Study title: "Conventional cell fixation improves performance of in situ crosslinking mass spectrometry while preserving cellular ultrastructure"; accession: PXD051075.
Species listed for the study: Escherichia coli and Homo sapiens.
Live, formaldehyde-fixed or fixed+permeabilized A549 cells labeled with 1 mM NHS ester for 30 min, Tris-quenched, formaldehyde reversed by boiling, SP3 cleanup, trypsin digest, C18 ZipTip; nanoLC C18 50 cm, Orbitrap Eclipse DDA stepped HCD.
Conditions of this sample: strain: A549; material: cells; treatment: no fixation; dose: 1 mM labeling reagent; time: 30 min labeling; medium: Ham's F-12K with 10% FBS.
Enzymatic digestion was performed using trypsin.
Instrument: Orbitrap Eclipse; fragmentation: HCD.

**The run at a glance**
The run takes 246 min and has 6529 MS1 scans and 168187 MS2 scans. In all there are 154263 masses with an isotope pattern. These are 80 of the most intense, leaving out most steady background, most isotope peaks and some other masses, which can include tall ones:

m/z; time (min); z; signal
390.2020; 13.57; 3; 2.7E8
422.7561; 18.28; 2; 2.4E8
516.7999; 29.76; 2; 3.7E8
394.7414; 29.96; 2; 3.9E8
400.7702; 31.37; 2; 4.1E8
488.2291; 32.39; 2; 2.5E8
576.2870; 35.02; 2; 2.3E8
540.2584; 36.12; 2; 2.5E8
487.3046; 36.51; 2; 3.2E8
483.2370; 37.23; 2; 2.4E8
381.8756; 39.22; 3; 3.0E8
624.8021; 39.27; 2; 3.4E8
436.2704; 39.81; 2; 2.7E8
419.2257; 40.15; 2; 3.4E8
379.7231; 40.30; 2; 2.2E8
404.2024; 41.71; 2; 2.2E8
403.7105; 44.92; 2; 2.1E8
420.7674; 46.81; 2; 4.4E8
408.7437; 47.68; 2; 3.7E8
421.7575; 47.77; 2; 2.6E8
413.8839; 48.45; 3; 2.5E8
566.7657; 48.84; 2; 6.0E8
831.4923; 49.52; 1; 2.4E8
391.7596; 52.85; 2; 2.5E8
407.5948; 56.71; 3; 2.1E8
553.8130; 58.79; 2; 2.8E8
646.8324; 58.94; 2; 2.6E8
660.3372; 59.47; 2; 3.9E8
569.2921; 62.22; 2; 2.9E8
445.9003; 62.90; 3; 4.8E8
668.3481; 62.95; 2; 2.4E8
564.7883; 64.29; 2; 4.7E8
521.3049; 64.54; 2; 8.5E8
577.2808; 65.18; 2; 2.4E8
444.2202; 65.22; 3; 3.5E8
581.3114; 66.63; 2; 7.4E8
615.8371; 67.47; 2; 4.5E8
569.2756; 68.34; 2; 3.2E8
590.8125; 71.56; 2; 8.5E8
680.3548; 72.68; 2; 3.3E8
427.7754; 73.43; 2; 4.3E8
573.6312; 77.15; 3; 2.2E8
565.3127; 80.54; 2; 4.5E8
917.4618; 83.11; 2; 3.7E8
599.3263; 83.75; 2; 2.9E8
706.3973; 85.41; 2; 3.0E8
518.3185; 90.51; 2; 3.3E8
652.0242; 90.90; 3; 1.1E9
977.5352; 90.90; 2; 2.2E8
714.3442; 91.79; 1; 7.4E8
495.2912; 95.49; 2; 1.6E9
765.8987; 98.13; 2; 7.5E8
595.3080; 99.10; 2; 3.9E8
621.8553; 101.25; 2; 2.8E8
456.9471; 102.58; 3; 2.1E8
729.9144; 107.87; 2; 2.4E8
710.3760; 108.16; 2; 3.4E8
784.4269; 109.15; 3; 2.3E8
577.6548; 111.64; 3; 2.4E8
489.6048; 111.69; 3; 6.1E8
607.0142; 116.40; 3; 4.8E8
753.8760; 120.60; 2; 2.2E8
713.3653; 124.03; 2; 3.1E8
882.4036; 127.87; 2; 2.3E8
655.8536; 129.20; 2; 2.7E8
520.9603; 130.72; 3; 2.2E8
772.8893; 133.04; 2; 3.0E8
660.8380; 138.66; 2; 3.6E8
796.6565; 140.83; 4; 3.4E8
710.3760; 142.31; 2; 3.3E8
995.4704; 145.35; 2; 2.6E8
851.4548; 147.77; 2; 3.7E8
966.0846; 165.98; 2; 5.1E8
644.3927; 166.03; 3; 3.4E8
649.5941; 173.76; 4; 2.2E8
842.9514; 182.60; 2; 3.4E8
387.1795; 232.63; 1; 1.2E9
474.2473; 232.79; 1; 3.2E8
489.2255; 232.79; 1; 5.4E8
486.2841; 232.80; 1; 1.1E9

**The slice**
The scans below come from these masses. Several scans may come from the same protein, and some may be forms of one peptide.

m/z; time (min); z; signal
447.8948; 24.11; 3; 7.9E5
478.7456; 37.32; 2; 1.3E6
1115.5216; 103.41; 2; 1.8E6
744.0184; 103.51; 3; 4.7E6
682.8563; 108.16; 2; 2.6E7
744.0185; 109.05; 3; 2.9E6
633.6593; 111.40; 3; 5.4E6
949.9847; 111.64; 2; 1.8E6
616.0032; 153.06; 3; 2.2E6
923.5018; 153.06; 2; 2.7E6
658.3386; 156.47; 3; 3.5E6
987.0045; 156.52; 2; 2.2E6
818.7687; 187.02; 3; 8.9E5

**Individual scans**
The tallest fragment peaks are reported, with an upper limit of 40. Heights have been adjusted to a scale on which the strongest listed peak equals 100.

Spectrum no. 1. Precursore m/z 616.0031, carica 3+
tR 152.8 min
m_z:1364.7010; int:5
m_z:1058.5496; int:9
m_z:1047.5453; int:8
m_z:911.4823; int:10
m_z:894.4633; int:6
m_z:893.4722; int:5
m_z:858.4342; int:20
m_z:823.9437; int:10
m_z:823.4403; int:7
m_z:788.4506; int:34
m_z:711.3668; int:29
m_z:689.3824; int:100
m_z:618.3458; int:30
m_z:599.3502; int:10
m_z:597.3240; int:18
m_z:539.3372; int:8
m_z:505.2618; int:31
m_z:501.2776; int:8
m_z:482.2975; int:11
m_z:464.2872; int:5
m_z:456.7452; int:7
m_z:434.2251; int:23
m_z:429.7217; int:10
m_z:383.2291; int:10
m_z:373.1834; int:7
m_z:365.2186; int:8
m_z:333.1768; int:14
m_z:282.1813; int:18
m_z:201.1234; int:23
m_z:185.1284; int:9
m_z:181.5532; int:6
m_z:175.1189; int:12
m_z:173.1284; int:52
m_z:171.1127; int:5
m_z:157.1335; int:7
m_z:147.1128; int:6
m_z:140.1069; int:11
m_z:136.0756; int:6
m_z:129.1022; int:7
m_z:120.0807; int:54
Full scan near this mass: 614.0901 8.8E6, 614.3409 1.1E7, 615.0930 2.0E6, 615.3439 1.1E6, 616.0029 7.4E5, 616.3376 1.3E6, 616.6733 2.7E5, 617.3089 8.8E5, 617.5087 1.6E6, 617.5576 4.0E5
Ranked matches: {"TVPK[Propionyl]TVDNFVALATGEK": 0.90}
From: Peptidyl-prolyl cis-trans isomerase B (PPIB, P23284)
Fragment assignments: {"120.0807": "imm F", "129.1022": "y1-H2O", "147.1128": "y1", "157.1335": "int(AL-CO)", "171.1127": "int(VA)", "173.1284": "a2", "185.1284": "int(AL)", "201.1234": "b2", "282.1813": "int(PK[Propionyl])", "333.1768": "y3", "365.2186": "int(PK[Propionyl]T-H2O)", "383.2291": "int(PK[Propionyl]T)", "434.2251": "y4", "464.2872": "b4-H2O", "482.2975": "b4", "505.2618": "y5", "597.3240": "int(PK[Propionyl]TVD)", "618.3458": "y6", "689.3824": "y7", "711.3668": "int(PK[Propionyl]TVDN)", "788.4506": "y8", "823.4403": "y15^2", "823.9437": "y15^2 M+1", "893.4722": "b8-H2O", "894.4633": "b8-NH3", "911.4823": "b8", "1058.5496": "b9", "1364.7010": "y13"}

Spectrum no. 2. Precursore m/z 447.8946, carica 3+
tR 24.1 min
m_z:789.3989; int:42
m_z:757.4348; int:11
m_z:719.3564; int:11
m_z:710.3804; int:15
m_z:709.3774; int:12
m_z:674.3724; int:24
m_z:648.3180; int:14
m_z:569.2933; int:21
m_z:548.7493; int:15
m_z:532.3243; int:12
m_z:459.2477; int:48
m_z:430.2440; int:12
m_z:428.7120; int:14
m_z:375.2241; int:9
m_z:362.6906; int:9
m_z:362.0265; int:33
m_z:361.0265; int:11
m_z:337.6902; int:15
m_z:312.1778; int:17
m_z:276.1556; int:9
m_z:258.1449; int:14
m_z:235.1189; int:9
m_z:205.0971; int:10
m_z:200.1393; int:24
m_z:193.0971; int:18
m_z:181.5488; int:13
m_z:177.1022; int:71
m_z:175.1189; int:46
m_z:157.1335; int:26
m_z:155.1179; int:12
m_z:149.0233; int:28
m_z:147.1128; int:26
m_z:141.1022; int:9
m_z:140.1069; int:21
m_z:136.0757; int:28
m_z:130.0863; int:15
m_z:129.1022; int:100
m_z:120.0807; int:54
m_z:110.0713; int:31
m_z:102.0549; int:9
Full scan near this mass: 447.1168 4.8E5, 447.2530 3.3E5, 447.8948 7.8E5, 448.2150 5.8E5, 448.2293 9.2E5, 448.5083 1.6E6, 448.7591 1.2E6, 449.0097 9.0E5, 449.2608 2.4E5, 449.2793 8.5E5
Ranked matches: {"GFGYKN[Deamidated]SKFHR": 0.99}
From: Peptidyl-prolyl cis-trans isomerase B (PPIB, P23284)
Fragment assignments: {"110.0713": "imm H", "120.0807": "imm F", "136.0757": "imm Y", "175.1189": "y1", "177.1022": "a2", "205.0971": "b2", "312.1778": "y2", "337.6902": "y5^2", "459.2477": "y3", "569.2933": "y9^2", "674.3724": "y5", "789.3989": "y6"}

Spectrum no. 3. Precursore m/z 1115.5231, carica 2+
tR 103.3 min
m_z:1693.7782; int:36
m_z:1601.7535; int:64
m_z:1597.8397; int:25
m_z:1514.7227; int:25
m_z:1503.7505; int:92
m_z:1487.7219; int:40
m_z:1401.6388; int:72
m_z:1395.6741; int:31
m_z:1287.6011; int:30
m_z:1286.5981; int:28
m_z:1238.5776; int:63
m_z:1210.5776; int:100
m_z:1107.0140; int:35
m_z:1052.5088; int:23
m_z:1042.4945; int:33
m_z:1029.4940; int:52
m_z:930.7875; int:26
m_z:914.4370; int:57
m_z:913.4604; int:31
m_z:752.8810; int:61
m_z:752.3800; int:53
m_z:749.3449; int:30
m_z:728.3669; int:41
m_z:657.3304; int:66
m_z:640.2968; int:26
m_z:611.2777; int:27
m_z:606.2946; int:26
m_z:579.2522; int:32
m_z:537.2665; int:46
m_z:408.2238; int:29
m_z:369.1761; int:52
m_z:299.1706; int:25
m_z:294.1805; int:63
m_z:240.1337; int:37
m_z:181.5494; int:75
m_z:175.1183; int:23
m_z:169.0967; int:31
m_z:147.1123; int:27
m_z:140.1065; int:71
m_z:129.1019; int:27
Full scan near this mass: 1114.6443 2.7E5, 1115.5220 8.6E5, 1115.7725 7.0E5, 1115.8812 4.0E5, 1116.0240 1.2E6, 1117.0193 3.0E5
Ranked matches: {"GDGTGGK[Propionyl]SIYGERFPDENFK": 0.90}
From: Peptidyl-prolyl cis-trans isomerase B (PPIB, P23284)
Fragment assignments: {"129.1019": "y1-H2O", "147.1123": "y1", "294.1805": "y2", "299.1706": "int(GGK[Propionyl])", "408.2238": "y3", "537.2665": "y4", "611.2777": "b7-H2O", "749.3449": "y6", "1029.4940": "y18^2", "1052.5088": "y8", "1107.0140": "parent-NH3^2", "1238.5776": "y10", "1401.6388": "y11", "1514.7227": "y12", "1601.7535": "y13", "1693.7782": "b16"}

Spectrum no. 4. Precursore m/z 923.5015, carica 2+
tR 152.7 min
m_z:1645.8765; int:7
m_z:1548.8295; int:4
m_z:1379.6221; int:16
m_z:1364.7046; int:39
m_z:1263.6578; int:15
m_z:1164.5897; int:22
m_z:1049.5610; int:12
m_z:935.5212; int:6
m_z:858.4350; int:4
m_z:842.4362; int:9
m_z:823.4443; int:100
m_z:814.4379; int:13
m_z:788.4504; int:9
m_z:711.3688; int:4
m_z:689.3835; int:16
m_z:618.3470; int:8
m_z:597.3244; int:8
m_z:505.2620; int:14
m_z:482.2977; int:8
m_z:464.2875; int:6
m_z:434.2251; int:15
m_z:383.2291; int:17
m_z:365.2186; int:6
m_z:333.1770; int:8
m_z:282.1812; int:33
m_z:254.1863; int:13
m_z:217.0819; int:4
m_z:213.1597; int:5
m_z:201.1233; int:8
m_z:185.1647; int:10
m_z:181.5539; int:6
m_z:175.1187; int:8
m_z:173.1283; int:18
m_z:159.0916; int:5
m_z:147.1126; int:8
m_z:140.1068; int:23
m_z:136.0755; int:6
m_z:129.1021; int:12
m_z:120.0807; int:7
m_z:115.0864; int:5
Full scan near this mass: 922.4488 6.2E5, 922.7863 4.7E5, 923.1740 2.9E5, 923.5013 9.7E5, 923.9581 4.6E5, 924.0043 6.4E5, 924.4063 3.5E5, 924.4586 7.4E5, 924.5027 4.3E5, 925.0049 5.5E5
Same neutral mass as scan 1, at another charge and at about the same time. Shared peaks include that scan's y3, y4, y5, y6, y7, y8, y13 and y15^2.
Ranked matches: {"TVPK[Propionyl]TVDNFVALATGEK": 0.90}
From: Peptidyl-prolyl cis-trans isomerase B (PPIB, P23284)
Fragment assignments: {"120.0807": "imm F", "129.1021": "y1-H2O", "147.1126": "y1", "173.1283": "a2", "201.1233": "b2", "254.1863": "int(PK[Propionyl]-CO)", "282.1812": "int(PK[Propionyl])", "333.1770": "y3", "365.2186": "int(PK[Propionyl]T-H2O)", "383.2291": "int(PK[Propionyl]T)", "434.2251": "y4", "464.2875": "b4-H2O", "482.2977": "b4", "505.2620": "y5", "597.3244": "int(PK[Propionyl]TVD)", "618.3470": "y6", "689.3835": "y7", "711.3688": "int(PK[Propionyl]TVDN)", "788.4504": "y8", "814.4379": "y15-H2O^2", "823.4443": "y15^2", "935.5212": "y9", "1049.5610": "y10", "1164.5897": "y11", "1263.6578": "y12", "1364.7046": "y13", "1548.8295": "y14", "1645.8765": "y15"}

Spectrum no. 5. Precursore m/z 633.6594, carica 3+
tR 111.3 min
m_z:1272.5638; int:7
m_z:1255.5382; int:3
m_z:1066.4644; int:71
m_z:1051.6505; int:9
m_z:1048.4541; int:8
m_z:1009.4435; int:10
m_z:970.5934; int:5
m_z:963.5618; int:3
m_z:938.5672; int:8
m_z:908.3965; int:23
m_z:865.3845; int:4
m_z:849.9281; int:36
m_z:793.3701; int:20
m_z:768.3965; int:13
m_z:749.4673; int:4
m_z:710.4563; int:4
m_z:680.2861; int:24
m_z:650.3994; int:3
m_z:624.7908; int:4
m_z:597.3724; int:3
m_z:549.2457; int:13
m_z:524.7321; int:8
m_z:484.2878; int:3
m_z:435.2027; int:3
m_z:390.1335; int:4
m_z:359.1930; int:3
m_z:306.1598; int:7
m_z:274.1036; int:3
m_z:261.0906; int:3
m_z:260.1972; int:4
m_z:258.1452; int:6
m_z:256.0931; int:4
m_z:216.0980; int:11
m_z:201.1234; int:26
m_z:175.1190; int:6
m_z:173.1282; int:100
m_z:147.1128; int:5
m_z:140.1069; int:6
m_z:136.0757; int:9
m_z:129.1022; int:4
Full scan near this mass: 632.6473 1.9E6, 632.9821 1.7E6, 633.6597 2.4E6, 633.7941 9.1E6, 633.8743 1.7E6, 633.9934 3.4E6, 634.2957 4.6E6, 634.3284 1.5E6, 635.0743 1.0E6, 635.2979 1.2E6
Ranked matches: {"SIYGERFPDENFK[Propionyl]LK": 0.35, "none of these": 0.65}
From: Peptidyl-prolyl cis-trans isomerase B (PPIB, P23284), if the peptide is right
Fragment assignments: {"129.1022": "y1-H2O", "136.0757": "imm Y", "147.1128": "y1", "173.1282": "a2", "201.1234": "b2", "260.1972": "y2", "768.3965": "y12^2", "849.9281": "y13^2"}

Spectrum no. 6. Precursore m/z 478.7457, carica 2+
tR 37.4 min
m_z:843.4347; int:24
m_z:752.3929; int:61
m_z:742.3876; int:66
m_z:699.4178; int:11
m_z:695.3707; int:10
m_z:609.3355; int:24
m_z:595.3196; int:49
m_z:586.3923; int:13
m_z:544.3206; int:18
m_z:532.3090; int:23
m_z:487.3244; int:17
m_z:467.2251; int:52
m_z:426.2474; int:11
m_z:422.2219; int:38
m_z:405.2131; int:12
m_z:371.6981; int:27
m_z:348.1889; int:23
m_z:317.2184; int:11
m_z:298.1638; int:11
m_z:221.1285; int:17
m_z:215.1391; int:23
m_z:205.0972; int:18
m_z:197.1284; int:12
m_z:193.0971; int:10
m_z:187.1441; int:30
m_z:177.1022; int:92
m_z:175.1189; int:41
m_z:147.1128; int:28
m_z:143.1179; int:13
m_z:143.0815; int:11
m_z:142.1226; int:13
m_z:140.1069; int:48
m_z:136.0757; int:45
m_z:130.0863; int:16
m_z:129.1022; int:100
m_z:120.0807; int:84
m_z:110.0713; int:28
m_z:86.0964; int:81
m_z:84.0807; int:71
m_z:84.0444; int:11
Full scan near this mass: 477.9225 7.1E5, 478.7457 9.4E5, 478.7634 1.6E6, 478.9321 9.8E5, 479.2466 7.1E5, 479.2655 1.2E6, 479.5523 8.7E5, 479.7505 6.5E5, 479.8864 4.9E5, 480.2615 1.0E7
Ranked matches: {"GFGYK[Propionyl]NSK": 0.90}
From: Peptidyl-prolyl cis-trans isomerase B (PPIB, P23284)
Fragment assignments: {"84.0807": "imm K-NH3", "120.0807": "imm F", "129.1022": "y1-H2O", "130.0863": "y1-NH3", "136.0757": "imm Y", "147.1128": "y1", "177.1022": "a2", "205.0972": "b2", "348.1889": "y3", "405.2131": "int(GYK[Propionyl])", "532.3090": "y4", "695.3707": "y5", "752.3929": "y6"}

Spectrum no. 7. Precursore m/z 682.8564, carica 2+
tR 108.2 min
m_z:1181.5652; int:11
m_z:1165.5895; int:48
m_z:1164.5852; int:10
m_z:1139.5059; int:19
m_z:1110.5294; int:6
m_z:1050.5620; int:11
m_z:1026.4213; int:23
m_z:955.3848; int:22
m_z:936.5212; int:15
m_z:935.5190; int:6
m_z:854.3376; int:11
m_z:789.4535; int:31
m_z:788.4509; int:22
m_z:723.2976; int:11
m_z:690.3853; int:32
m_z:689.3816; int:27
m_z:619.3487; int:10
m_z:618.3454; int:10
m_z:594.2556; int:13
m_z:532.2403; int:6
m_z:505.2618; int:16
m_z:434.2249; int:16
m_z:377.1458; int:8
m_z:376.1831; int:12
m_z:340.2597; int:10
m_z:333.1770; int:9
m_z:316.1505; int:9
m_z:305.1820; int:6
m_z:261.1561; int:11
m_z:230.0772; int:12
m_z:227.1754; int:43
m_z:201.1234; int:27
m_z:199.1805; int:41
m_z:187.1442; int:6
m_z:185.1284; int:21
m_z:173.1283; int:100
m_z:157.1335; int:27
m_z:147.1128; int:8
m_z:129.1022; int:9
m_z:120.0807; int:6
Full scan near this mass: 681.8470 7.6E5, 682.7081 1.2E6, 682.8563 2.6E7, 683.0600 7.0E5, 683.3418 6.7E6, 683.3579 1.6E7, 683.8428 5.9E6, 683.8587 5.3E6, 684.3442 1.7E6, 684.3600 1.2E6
Against scan 1, this peptide measures about 481.29 Da lighter. Shared peaks include scan 1's b2, y1, y3, y4, y5, y6, y7 and y8.
Ranked matches: {"TVDNFVALATGEK": 0.99}
From: Peptidyl-prolyl cis-trans isomerase B (PPIB, P23284)
Fragment assignments: {"120.0807": "imm F", "129.1022": "y1-H2O", "147.1128": "y1", "173.1283": "a2", "201.1234": "b2", "316.1505": "b3", "333.1770": "y3", "377.1458": "int(DNF)", "434.2249": "y4", "505.2618": "y5", "618.3454": "y6", "689.3816": "y7", "788.4509": "y8", "935.5190": "y9", "1164.5852": "y11"}

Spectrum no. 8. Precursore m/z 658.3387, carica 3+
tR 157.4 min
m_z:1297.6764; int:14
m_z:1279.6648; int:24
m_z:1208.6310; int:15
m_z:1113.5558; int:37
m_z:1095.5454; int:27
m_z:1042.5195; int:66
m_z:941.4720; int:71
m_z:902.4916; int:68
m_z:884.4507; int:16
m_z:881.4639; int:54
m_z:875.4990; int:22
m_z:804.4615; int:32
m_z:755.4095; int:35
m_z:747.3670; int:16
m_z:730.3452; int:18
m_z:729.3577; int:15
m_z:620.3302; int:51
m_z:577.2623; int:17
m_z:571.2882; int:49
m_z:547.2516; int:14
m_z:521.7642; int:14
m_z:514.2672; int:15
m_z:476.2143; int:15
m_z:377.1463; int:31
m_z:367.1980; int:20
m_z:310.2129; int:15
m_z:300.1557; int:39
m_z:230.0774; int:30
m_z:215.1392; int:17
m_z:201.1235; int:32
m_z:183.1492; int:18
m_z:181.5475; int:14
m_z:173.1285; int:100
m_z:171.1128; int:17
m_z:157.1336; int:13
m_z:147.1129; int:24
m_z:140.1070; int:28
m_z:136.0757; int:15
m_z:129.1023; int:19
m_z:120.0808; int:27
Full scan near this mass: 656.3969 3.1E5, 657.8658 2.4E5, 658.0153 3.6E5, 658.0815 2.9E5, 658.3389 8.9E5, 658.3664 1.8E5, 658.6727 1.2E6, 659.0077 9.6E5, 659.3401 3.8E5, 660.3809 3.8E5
Compared with scan 7, this peptide measures about 608.30 Da heavier. Shared peaks include that scan's b2 and y1. Moved by the same mass: that scan's y3 to 941.4720 (y8 here), y4 to 1042.5195 (y9 here), y5 to 1113.5558 (y10 here), y7 to 1297.6764 (y12 here).
Ranked matches: {"TVDNFVALATGEK[Propionyl]GFGYK": 0.90}
From: Peptidyl-prolyl cis-trans isomerase B (PPIB, P23284)
Fragment assignments: {"120.0808": "imm F", "129.1023": "y1-H2O", "136.0757": "imm Y", "147.1129": "y1", "171.1128": "int(VA)", "173.1285": "a2", "201.1235": "b2", "230.0774": "int(DN)", "367.1980": "y3", "377.1463": "int(DNF)", "476.2143": "int(VDNF)", "514.2672": "y4", "521.7642": "y9^2", "571.2882": "y5", "577.2623": "b5", "729.3577": "b7-H2O", "730.3452": "b7-NH3", "747.3670": "b7", "755.4095": "y6", "884.4507": "y7", "941.4720": "y8", "1042.5195": "y9", "1095.5454": "y10-H2O", "1113.5558": "y10", "1208.6310": "y11-H2O", "1279.6648": "y12-H2O", "1297.6764": "y12"}

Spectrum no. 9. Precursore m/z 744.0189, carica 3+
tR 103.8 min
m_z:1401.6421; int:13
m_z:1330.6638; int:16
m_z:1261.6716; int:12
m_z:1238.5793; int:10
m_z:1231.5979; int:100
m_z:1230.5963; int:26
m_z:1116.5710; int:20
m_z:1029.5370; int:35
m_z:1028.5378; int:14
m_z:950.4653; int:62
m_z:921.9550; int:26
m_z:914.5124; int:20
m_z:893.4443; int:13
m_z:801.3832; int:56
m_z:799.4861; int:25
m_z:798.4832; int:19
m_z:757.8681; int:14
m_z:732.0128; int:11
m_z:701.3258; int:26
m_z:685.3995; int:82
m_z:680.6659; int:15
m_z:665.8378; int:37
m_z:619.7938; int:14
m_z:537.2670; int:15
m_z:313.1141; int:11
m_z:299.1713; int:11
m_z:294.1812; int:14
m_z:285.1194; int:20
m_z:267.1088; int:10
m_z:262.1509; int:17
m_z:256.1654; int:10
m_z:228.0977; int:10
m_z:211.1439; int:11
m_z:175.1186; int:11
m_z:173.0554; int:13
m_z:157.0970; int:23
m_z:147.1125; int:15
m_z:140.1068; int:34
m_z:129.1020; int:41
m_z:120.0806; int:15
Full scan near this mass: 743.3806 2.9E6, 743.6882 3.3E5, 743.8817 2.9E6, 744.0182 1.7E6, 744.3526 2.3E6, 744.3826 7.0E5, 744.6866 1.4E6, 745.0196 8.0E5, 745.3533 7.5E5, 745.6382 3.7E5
Same neutral mass as scan 3, at another charge and at about the same time. Recurring here: that scan's y1, y2, y4, y10 and y11.
Ranked matches: {"GDGTGGK[Propionyl]SIYGERFPDENFK": 0.90}
From: Peptidyl-prolyl cis-trans isomerase B (PPIB, P23284)
Fragment assignments: {"120.0806": "imm F", "129.1020": "y1-H2O", "147.1125": "y1", "173.0554": "b2", "294.1812": "y2", "299.1713": "int(GGK[Propionyl])", "313.1141": "b4-H2O", "537.2670": "y4", "619.7938": "y10^2", "701.3258": "y11^2", "757.8681": "y12^2", "801.3832": "y13^2", "893.4443": "y14^2", "921.9550": "y15^2", "950.4653": "y16^2", "1238.5793": "y10", "1401.6421": "y11"}

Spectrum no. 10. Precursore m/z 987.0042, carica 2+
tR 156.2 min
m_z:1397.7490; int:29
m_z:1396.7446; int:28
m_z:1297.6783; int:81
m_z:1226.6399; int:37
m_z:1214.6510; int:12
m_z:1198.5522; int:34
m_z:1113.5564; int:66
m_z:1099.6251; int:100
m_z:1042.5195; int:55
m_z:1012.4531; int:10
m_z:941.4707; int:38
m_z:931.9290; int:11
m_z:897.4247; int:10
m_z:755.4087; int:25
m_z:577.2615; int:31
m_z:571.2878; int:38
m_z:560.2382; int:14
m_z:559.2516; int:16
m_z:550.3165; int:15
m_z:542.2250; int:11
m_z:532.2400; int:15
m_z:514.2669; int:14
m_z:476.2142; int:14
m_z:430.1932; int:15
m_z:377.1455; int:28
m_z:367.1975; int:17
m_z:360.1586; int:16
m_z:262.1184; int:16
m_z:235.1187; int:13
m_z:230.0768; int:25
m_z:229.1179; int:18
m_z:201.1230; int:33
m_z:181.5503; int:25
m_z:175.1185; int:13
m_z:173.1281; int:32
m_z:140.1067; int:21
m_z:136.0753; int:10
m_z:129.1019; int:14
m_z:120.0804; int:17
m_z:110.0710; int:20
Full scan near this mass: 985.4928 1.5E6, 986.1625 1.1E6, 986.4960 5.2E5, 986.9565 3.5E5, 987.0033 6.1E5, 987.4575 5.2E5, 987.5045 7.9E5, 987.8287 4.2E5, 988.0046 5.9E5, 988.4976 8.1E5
The same neutral mass as scan 8, at another charge. The peaks in common include scan 8's y3, y4, y5, y6, y8, y9, y10 and y12.
Ranked matches: {"TVDNFVALATGEK[Propionyl]GFGYK": 0.90}
From: Peptidyl-prolyl cis-trans isomerase B (PPIB, P23284)
Fragment assignments: {"120.0804": "imm F", "129.1019": "y1-H2O", "136.0753": "imm Y", "173.1281": "a2", "201.1230": "b2", "230.0768": "int(DN)", "262.1184": "int(NF)", "367.1975": "y3", "377.1455": "int(DNF)", "430.1932": "b4", "476.2142": "int(VDNF)", "514.2669": "y4", "559.2516": "b5-H2O", "560.2382": "b5-NH3", "571.2878": "y5", "577.2615": "b5", "755.4087": "y6", "941.4707": "y8", "1042.5195": "y9", "1113.5564": "y10", "1226.6399": "y11", "1297.6783": "y12", "1396.7446": "y13", "1397.7490": "y13 M+1"}

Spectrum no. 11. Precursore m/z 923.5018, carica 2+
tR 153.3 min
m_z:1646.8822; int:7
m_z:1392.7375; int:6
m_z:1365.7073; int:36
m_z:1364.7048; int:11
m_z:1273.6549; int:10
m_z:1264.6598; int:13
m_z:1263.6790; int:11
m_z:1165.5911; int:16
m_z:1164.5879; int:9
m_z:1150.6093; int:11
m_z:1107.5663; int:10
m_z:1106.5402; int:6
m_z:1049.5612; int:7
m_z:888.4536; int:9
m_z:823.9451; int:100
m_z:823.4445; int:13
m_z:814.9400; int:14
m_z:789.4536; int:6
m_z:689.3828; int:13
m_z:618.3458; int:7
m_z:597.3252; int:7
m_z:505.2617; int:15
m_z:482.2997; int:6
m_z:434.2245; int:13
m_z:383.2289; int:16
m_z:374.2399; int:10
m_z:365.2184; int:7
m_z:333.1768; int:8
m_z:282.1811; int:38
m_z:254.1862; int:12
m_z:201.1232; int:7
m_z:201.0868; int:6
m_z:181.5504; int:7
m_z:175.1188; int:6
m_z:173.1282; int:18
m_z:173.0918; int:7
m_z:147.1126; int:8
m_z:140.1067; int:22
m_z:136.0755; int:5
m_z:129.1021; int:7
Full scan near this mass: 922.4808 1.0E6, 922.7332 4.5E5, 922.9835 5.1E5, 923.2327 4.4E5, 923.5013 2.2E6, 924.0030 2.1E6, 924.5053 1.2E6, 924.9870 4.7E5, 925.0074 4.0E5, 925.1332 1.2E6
The same precursor as scan 4. Shared peaks include that scan's y4, y5, y6, y7, y10, y11, y13 and y15^2.
Ranked matches: {"TVPK[Propionyl]TVDNFVALATGEK": 0.90}
From: Peptidyl-prolyl cis-trans isomerase B (PPIB, P23284)
Fragment assignments: {"129.1021": "y1-H2O", "147.1126": "y1", "173.1282": "a2", "201.1232": "b2", "333.1768": "y3", "365.2184": "int(PK[Propionyl]T-H2O)", "383.2289": "int(PK[Propionyl]T)", "434.2245": "y4", "482.2997": "b4", "505.2617": "y5", "597.3252": "int(PK[Propionyl]TVD)", "618.3458": "y6", "689.3828": "y7", "823.4445": "y15^2", "1049.5612": "y10", "1164.5879": "y11", "1364.7048": "y13"}

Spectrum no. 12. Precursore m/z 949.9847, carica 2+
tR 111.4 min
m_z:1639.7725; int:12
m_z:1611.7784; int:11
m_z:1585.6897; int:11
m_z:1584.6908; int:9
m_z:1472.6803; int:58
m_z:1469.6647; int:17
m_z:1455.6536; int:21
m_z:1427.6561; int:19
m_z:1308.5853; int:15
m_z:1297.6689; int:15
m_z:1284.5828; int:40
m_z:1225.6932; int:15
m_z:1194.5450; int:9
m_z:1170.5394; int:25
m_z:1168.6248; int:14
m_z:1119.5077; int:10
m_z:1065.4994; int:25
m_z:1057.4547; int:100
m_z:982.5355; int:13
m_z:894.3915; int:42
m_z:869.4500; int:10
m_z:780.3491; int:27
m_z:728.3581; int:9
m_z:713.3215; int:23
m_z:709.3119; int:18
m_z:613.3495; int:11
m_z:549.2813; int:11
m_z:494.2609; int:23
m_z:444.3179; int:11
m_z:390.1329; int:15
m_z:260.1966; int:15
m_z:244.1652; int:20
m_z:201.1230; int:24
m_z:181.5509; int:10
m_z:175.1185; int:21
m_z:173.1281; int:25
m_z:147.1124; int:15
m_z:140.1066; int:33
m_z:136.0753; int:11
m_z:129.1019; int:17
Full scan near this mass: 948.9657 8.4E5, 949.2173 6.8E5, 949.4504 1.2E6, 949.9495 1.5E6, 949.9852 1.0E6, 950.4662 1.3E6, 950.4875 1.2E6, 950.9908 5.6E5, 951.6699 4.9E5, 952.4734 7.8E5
Ranked matches: {"SIYGERFPDENFK[Propionyl]LK": 0.90}
From: Peptidyl-prolyl cis-trans isomerase B (PPIB, P23284)
Fragment assignments: {"129.1019": "y1-H2O", "136.0753": "imm Y", "147.1124": "y1", "173.1281": "a2", "201.1230": "b2", "260.1966": "y2", "444.3179": "y3", "1065.4994": "b9", "1194.5450": "b10", "1308.5853": "b11", "1427.6561": "a12", "1455.6536": "b12", "1611.7784": "a13", "1639.7725": "b13"}

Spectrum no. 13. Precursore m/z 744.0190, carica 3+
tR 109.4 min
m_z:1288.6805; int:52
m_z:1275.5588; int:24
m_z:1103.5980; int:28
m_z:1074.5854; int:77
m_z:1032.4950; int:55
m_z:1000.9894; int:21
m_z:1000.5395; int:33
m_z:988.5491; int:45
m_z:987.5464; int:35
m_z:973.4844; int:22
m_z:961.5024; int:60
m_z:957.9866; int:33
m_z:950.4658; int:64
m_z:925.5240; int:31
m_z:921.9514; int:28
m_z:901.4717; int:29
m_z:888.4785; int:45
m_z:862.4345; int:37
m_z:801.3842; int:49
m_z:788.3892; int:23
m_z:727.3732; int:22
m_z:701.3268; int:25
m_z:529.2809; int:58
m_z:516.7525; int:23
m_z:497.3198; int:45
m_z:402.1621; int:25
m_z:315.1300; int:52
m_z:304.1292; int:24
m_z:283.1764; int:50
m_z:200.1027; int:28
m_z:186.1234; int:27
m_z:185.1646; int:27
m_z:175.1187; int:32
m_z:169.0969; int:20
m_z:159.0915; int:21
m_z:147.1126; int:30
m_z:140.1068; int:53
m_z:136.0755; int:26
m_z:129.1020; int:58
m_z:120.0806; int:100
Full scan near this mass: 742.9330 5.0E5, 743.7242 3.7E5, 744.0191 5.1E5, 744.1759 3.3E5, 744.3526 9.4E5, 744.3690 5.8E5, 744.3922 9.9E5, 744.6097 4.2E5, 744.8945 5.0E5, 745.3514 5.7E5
Ranked matches: {"GDGTGGK[Propionyl]SIYGERFPDENFK": 0.40, "none of these": 0.60}
From: Peptidyl-prolyl cis-trans isomerase B (PPIB, P23284), if the peptide is right
Fragment assignments: {"120.0806": "imm F", "129.1020": "y1-H2O", "136.0755": "imm Y", "147.1126": "y1", "701.3268": "y11^2", "801.3842": "y13^2", "921.9514": "y15^2", "950.4658": "y16^2", "1000.9894": "y17^2"}

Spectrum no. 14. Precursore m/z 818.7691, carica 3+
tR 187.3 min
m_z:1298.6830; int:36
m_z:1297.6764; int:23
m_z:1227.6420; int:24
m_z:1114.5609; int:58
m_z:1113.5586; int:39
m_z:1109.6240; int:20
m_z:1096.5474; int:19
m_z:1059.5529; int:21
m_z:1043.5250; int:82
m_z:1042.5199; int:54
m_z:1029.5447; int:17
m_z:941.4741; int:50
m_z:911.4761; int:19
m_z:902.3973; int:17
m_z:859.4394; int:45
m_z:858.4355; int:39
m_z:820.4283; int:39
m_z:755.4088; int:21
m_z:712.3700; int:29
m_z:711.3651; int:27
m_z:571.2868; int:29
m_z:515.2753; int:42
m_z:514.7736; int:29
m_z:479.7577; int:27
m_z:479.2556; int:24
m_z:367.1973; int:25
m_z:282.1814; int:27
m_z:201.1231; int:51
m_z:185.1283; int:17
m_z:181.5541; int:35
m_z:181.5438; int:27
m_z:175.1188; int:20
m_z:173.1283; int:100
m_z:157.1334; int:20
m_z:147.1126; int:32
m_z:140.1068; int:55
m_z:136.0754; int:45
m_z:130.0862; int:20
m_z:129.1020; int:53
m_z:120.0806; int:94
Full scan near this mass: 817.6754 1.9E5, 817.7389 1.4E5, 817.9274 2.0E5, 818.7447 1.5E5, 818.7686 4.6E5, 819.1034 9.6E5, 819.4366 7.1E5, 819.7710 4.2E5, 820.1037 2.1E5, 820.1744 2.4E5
Ranked matches: {"TVPK[Propionyl]TVDNFVALATGEK[Propionyl]GFGYK": 0.40, "none of these": 0.60}
From: Peptidyl-prolyl cis-trans isomerase B (PPIB, P23284), if the peptide is right
Fragment assignments: {"120.0806": "imm F", "129.1020": "y1-H2O", "130.0862": "y1-NH3", "136.0754": "imm Y", "147.1126": "y1", "157.1334": "int(AL-CO)", "173.1283": "a2", "185.1283": "int(AL)", "201.1231": "b2", "282.1814": "int(PK[Propionyl])", "367.1973": "y3", "571.2868": "y5", "711.3651": "int(PK[Propionyl]TVDN)", "755.4088": "y6", "820.4283": "y15-H2O^2", "911.4761": "b8", "941.4741": "y8", "1042.5199": "y9", "1113.5586": "y10", "1227.6420": "parent^2", "1297.6764": "y12", "1298.6830": "y12 M+1"}

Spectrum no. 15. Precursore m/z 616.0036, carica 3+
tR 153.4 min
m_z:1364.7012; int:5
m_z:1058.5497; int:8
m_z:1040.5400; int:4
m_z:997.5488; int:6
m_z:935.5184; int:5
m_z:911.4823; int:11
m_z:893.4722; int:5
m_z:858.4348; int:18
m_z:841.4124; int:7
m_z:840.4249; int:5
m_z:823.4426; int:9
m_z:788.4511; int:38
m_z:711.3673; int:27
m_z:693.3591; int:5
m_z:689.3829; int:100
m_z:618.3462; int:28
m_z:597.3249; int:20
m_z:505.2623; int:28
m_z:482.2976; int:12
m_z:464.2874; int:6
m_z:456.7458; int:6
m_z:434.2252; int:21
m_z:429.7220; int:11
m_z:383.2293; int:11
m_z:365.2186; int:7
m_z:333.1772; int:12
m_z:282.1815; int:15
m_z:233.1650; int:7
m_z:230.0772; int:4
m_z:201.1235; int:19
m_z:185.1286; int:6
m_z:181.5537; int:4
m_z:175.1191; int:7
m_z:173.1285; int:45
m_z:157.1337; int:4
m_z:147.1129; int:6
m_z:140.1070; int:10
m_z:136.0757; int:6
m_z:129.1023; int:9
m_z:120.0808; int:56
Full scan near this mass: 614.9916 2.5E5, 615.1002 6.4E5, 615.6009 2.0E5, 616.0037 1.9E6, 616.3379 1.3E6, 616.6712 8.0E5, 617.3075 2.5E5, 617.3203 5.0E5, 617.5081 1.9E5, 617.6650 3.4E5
The same neutral mass as scan 11, at another charge and at about the same time. The peaks in common include scan 11's y1, y3, y4, y5, y6, y7, y13 and y15^2.
Ranked matches: {"TVPK[Propionyl]TVDNFVALATGEK": 0.90}
From: Peptidyl-prolyl cis-trans isomerase B (PPIB, P23284)
Fragment assignments: {"120.0808": "imm F", "129.1023": "y1-H2O", "147.1129": "y1", "157.1337": "int(AL-CO)", "173.1285": "a2", "185.1286": "int(AL)", "201.1235": "b2", "230.0772": "int(DN)", "282.1815": "int(PK[Propionyl])", "333.1772": "y3", "365.2186": "int(PK[Propionyl]T-H2O)", "383.2293": "int(PK[Propionyl]T)", "434.2252": "y4", "464.2874": "b4-H2O", "482.2976": "b4", "505.2623": "y5", "597.3249": "int(PK[Propionyl]TVD)", "618.3462": "y6", "689.3829": "y7", "711.3673": "int(PK[Propionyl]TVDN)", "788.4511": "y8", "823.4426": "y15^2", "893.4722": "b8-H2O", "911.4823": "b8", "935.5184": "y9", "1040.5400": "b9-H2O", "1058.5497": "b9", "1364.7012": "y13"}

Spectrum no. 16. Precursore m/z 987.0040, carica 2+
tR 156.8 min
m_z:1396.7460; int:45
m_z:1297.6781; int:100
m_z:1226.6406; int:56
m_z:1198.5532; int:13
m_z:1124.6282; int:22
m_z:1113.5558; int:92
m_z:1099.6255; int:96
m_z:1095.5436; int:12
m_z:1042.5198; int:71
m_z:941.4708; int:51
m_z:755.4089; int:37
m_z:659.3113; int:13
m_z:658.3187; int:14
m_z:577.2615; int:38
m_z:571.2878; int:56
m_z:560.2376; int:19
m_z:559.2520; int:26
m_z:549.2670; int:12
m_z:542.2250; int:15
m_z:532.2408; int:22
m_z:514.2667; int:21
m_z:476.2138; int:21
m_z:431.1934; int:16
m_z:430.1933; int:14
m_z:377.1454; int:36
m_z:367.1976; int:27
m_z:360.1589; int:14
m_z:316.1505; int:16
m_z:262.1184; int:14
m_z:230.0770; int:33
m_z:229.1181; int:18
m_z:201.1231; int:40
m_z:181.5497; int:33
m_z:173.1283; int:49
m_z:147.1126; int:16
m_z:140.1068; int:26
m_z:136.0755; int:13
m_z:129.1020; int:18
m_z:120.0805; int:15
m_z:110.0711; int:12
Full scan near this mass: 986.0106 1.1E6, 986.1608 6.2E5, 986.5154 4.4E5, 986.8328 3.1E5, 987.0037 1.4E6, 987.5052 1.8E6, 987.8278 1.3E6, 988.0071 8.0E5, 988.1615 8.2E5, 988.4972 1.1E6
The same precursor as scan 10. The peaks in common include that scan's y5, y6, y8, y9, y10, y11, y12 and y13.
Ranked matches: {"TVDNFVALATGEK[Propionyl]GFGYK": 0.90}
From: Peptidyl-prolyl cis-trans isomerase B (PPIB, P23284)
Fragment assignments: {"120.0805": "imm F", "129.1020": "y1-H2O", "136.0755": "imm Y", "147.1126": "y1", "173.1283": "a2", "201.1231": "b2", "230.0770": "int(DN)", "262.1184": "int(NF)", "316.1505": "b3", "367.1976": "y3", "377.1454": "int(DNF)", "430.1933": "b4", "476.2138": "int(VDNF)", "514.2667": "y4", "549.2670": "a5", "559.2520": "b5-H2O", "560.2376": "b5-NH3", "571.2878": "y5", "577.2615": "b5", "658.3187": "b6-H2O", "755.4089": "y6", "941.4708": "y8", "1042.5198": "y9", "1095.5436": "y10-H2O", "1113.5558": "y10", "1226.6406": "y11", "1297.6781": "y12", "1396.7460": "y13"}

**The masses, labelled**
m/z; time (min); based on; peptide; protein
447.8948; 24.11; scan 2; GFGYKN[Deamidated]SKFHR; PPIB
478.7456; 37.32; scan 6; GFGYK[Propionyl]NSK; PPIB
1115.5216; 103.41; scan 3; GDGTGGK[Propionyl]SIYGERFPDENFK; PPIB
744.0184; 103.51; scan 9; GDGTGGK[Propionyl]SIYGERFPDENFK; PPIB
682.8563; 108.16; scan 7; TVDNFVALATGEK; PPIB
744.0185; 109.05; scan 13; GDGTGGK[Propionyl]SIYGERFPDENFK (only a guess); PPIB, if the peptide is right
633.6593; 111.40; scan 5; SIYGERFPDENFK[Propionyl]LK (only a guess); PPIB, if the peptide is right
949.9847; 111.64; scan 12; SIYGERFPDENFK[Propionyl]LK; PPIB
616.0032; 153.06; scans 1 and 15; TVPK[Propionyl]TVDNFVALATGEK; PPIB
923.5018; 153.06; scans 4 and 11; TVPK[Propionyl]TVDNFVALATGEK; PPIB
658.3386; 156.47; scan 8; TVDNFVALATGEK[Propionyl]GFGYK; PPIB
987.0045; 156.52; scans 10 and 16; TVDNFVALATGEK[Propionyl]GFGYK; PPIB
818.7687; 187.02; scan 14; TVPK[Propionyl]TVDNFVALATGEK[Propionyl]GFGYK (only a guess); PPIB, if the peptide is right

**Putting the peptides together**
- Scans 1, 2, 3, 4, 6, 7, 8, 9, 10, 11, 12, 15 and 16: 7 peptides of Peptidyl-prolyl cis-trans isomerase B (PPIB, P23284). These scans cover residues 68-95 and 110-131 of its 216 residues. Scans 5, 13 and 14 may belong here too.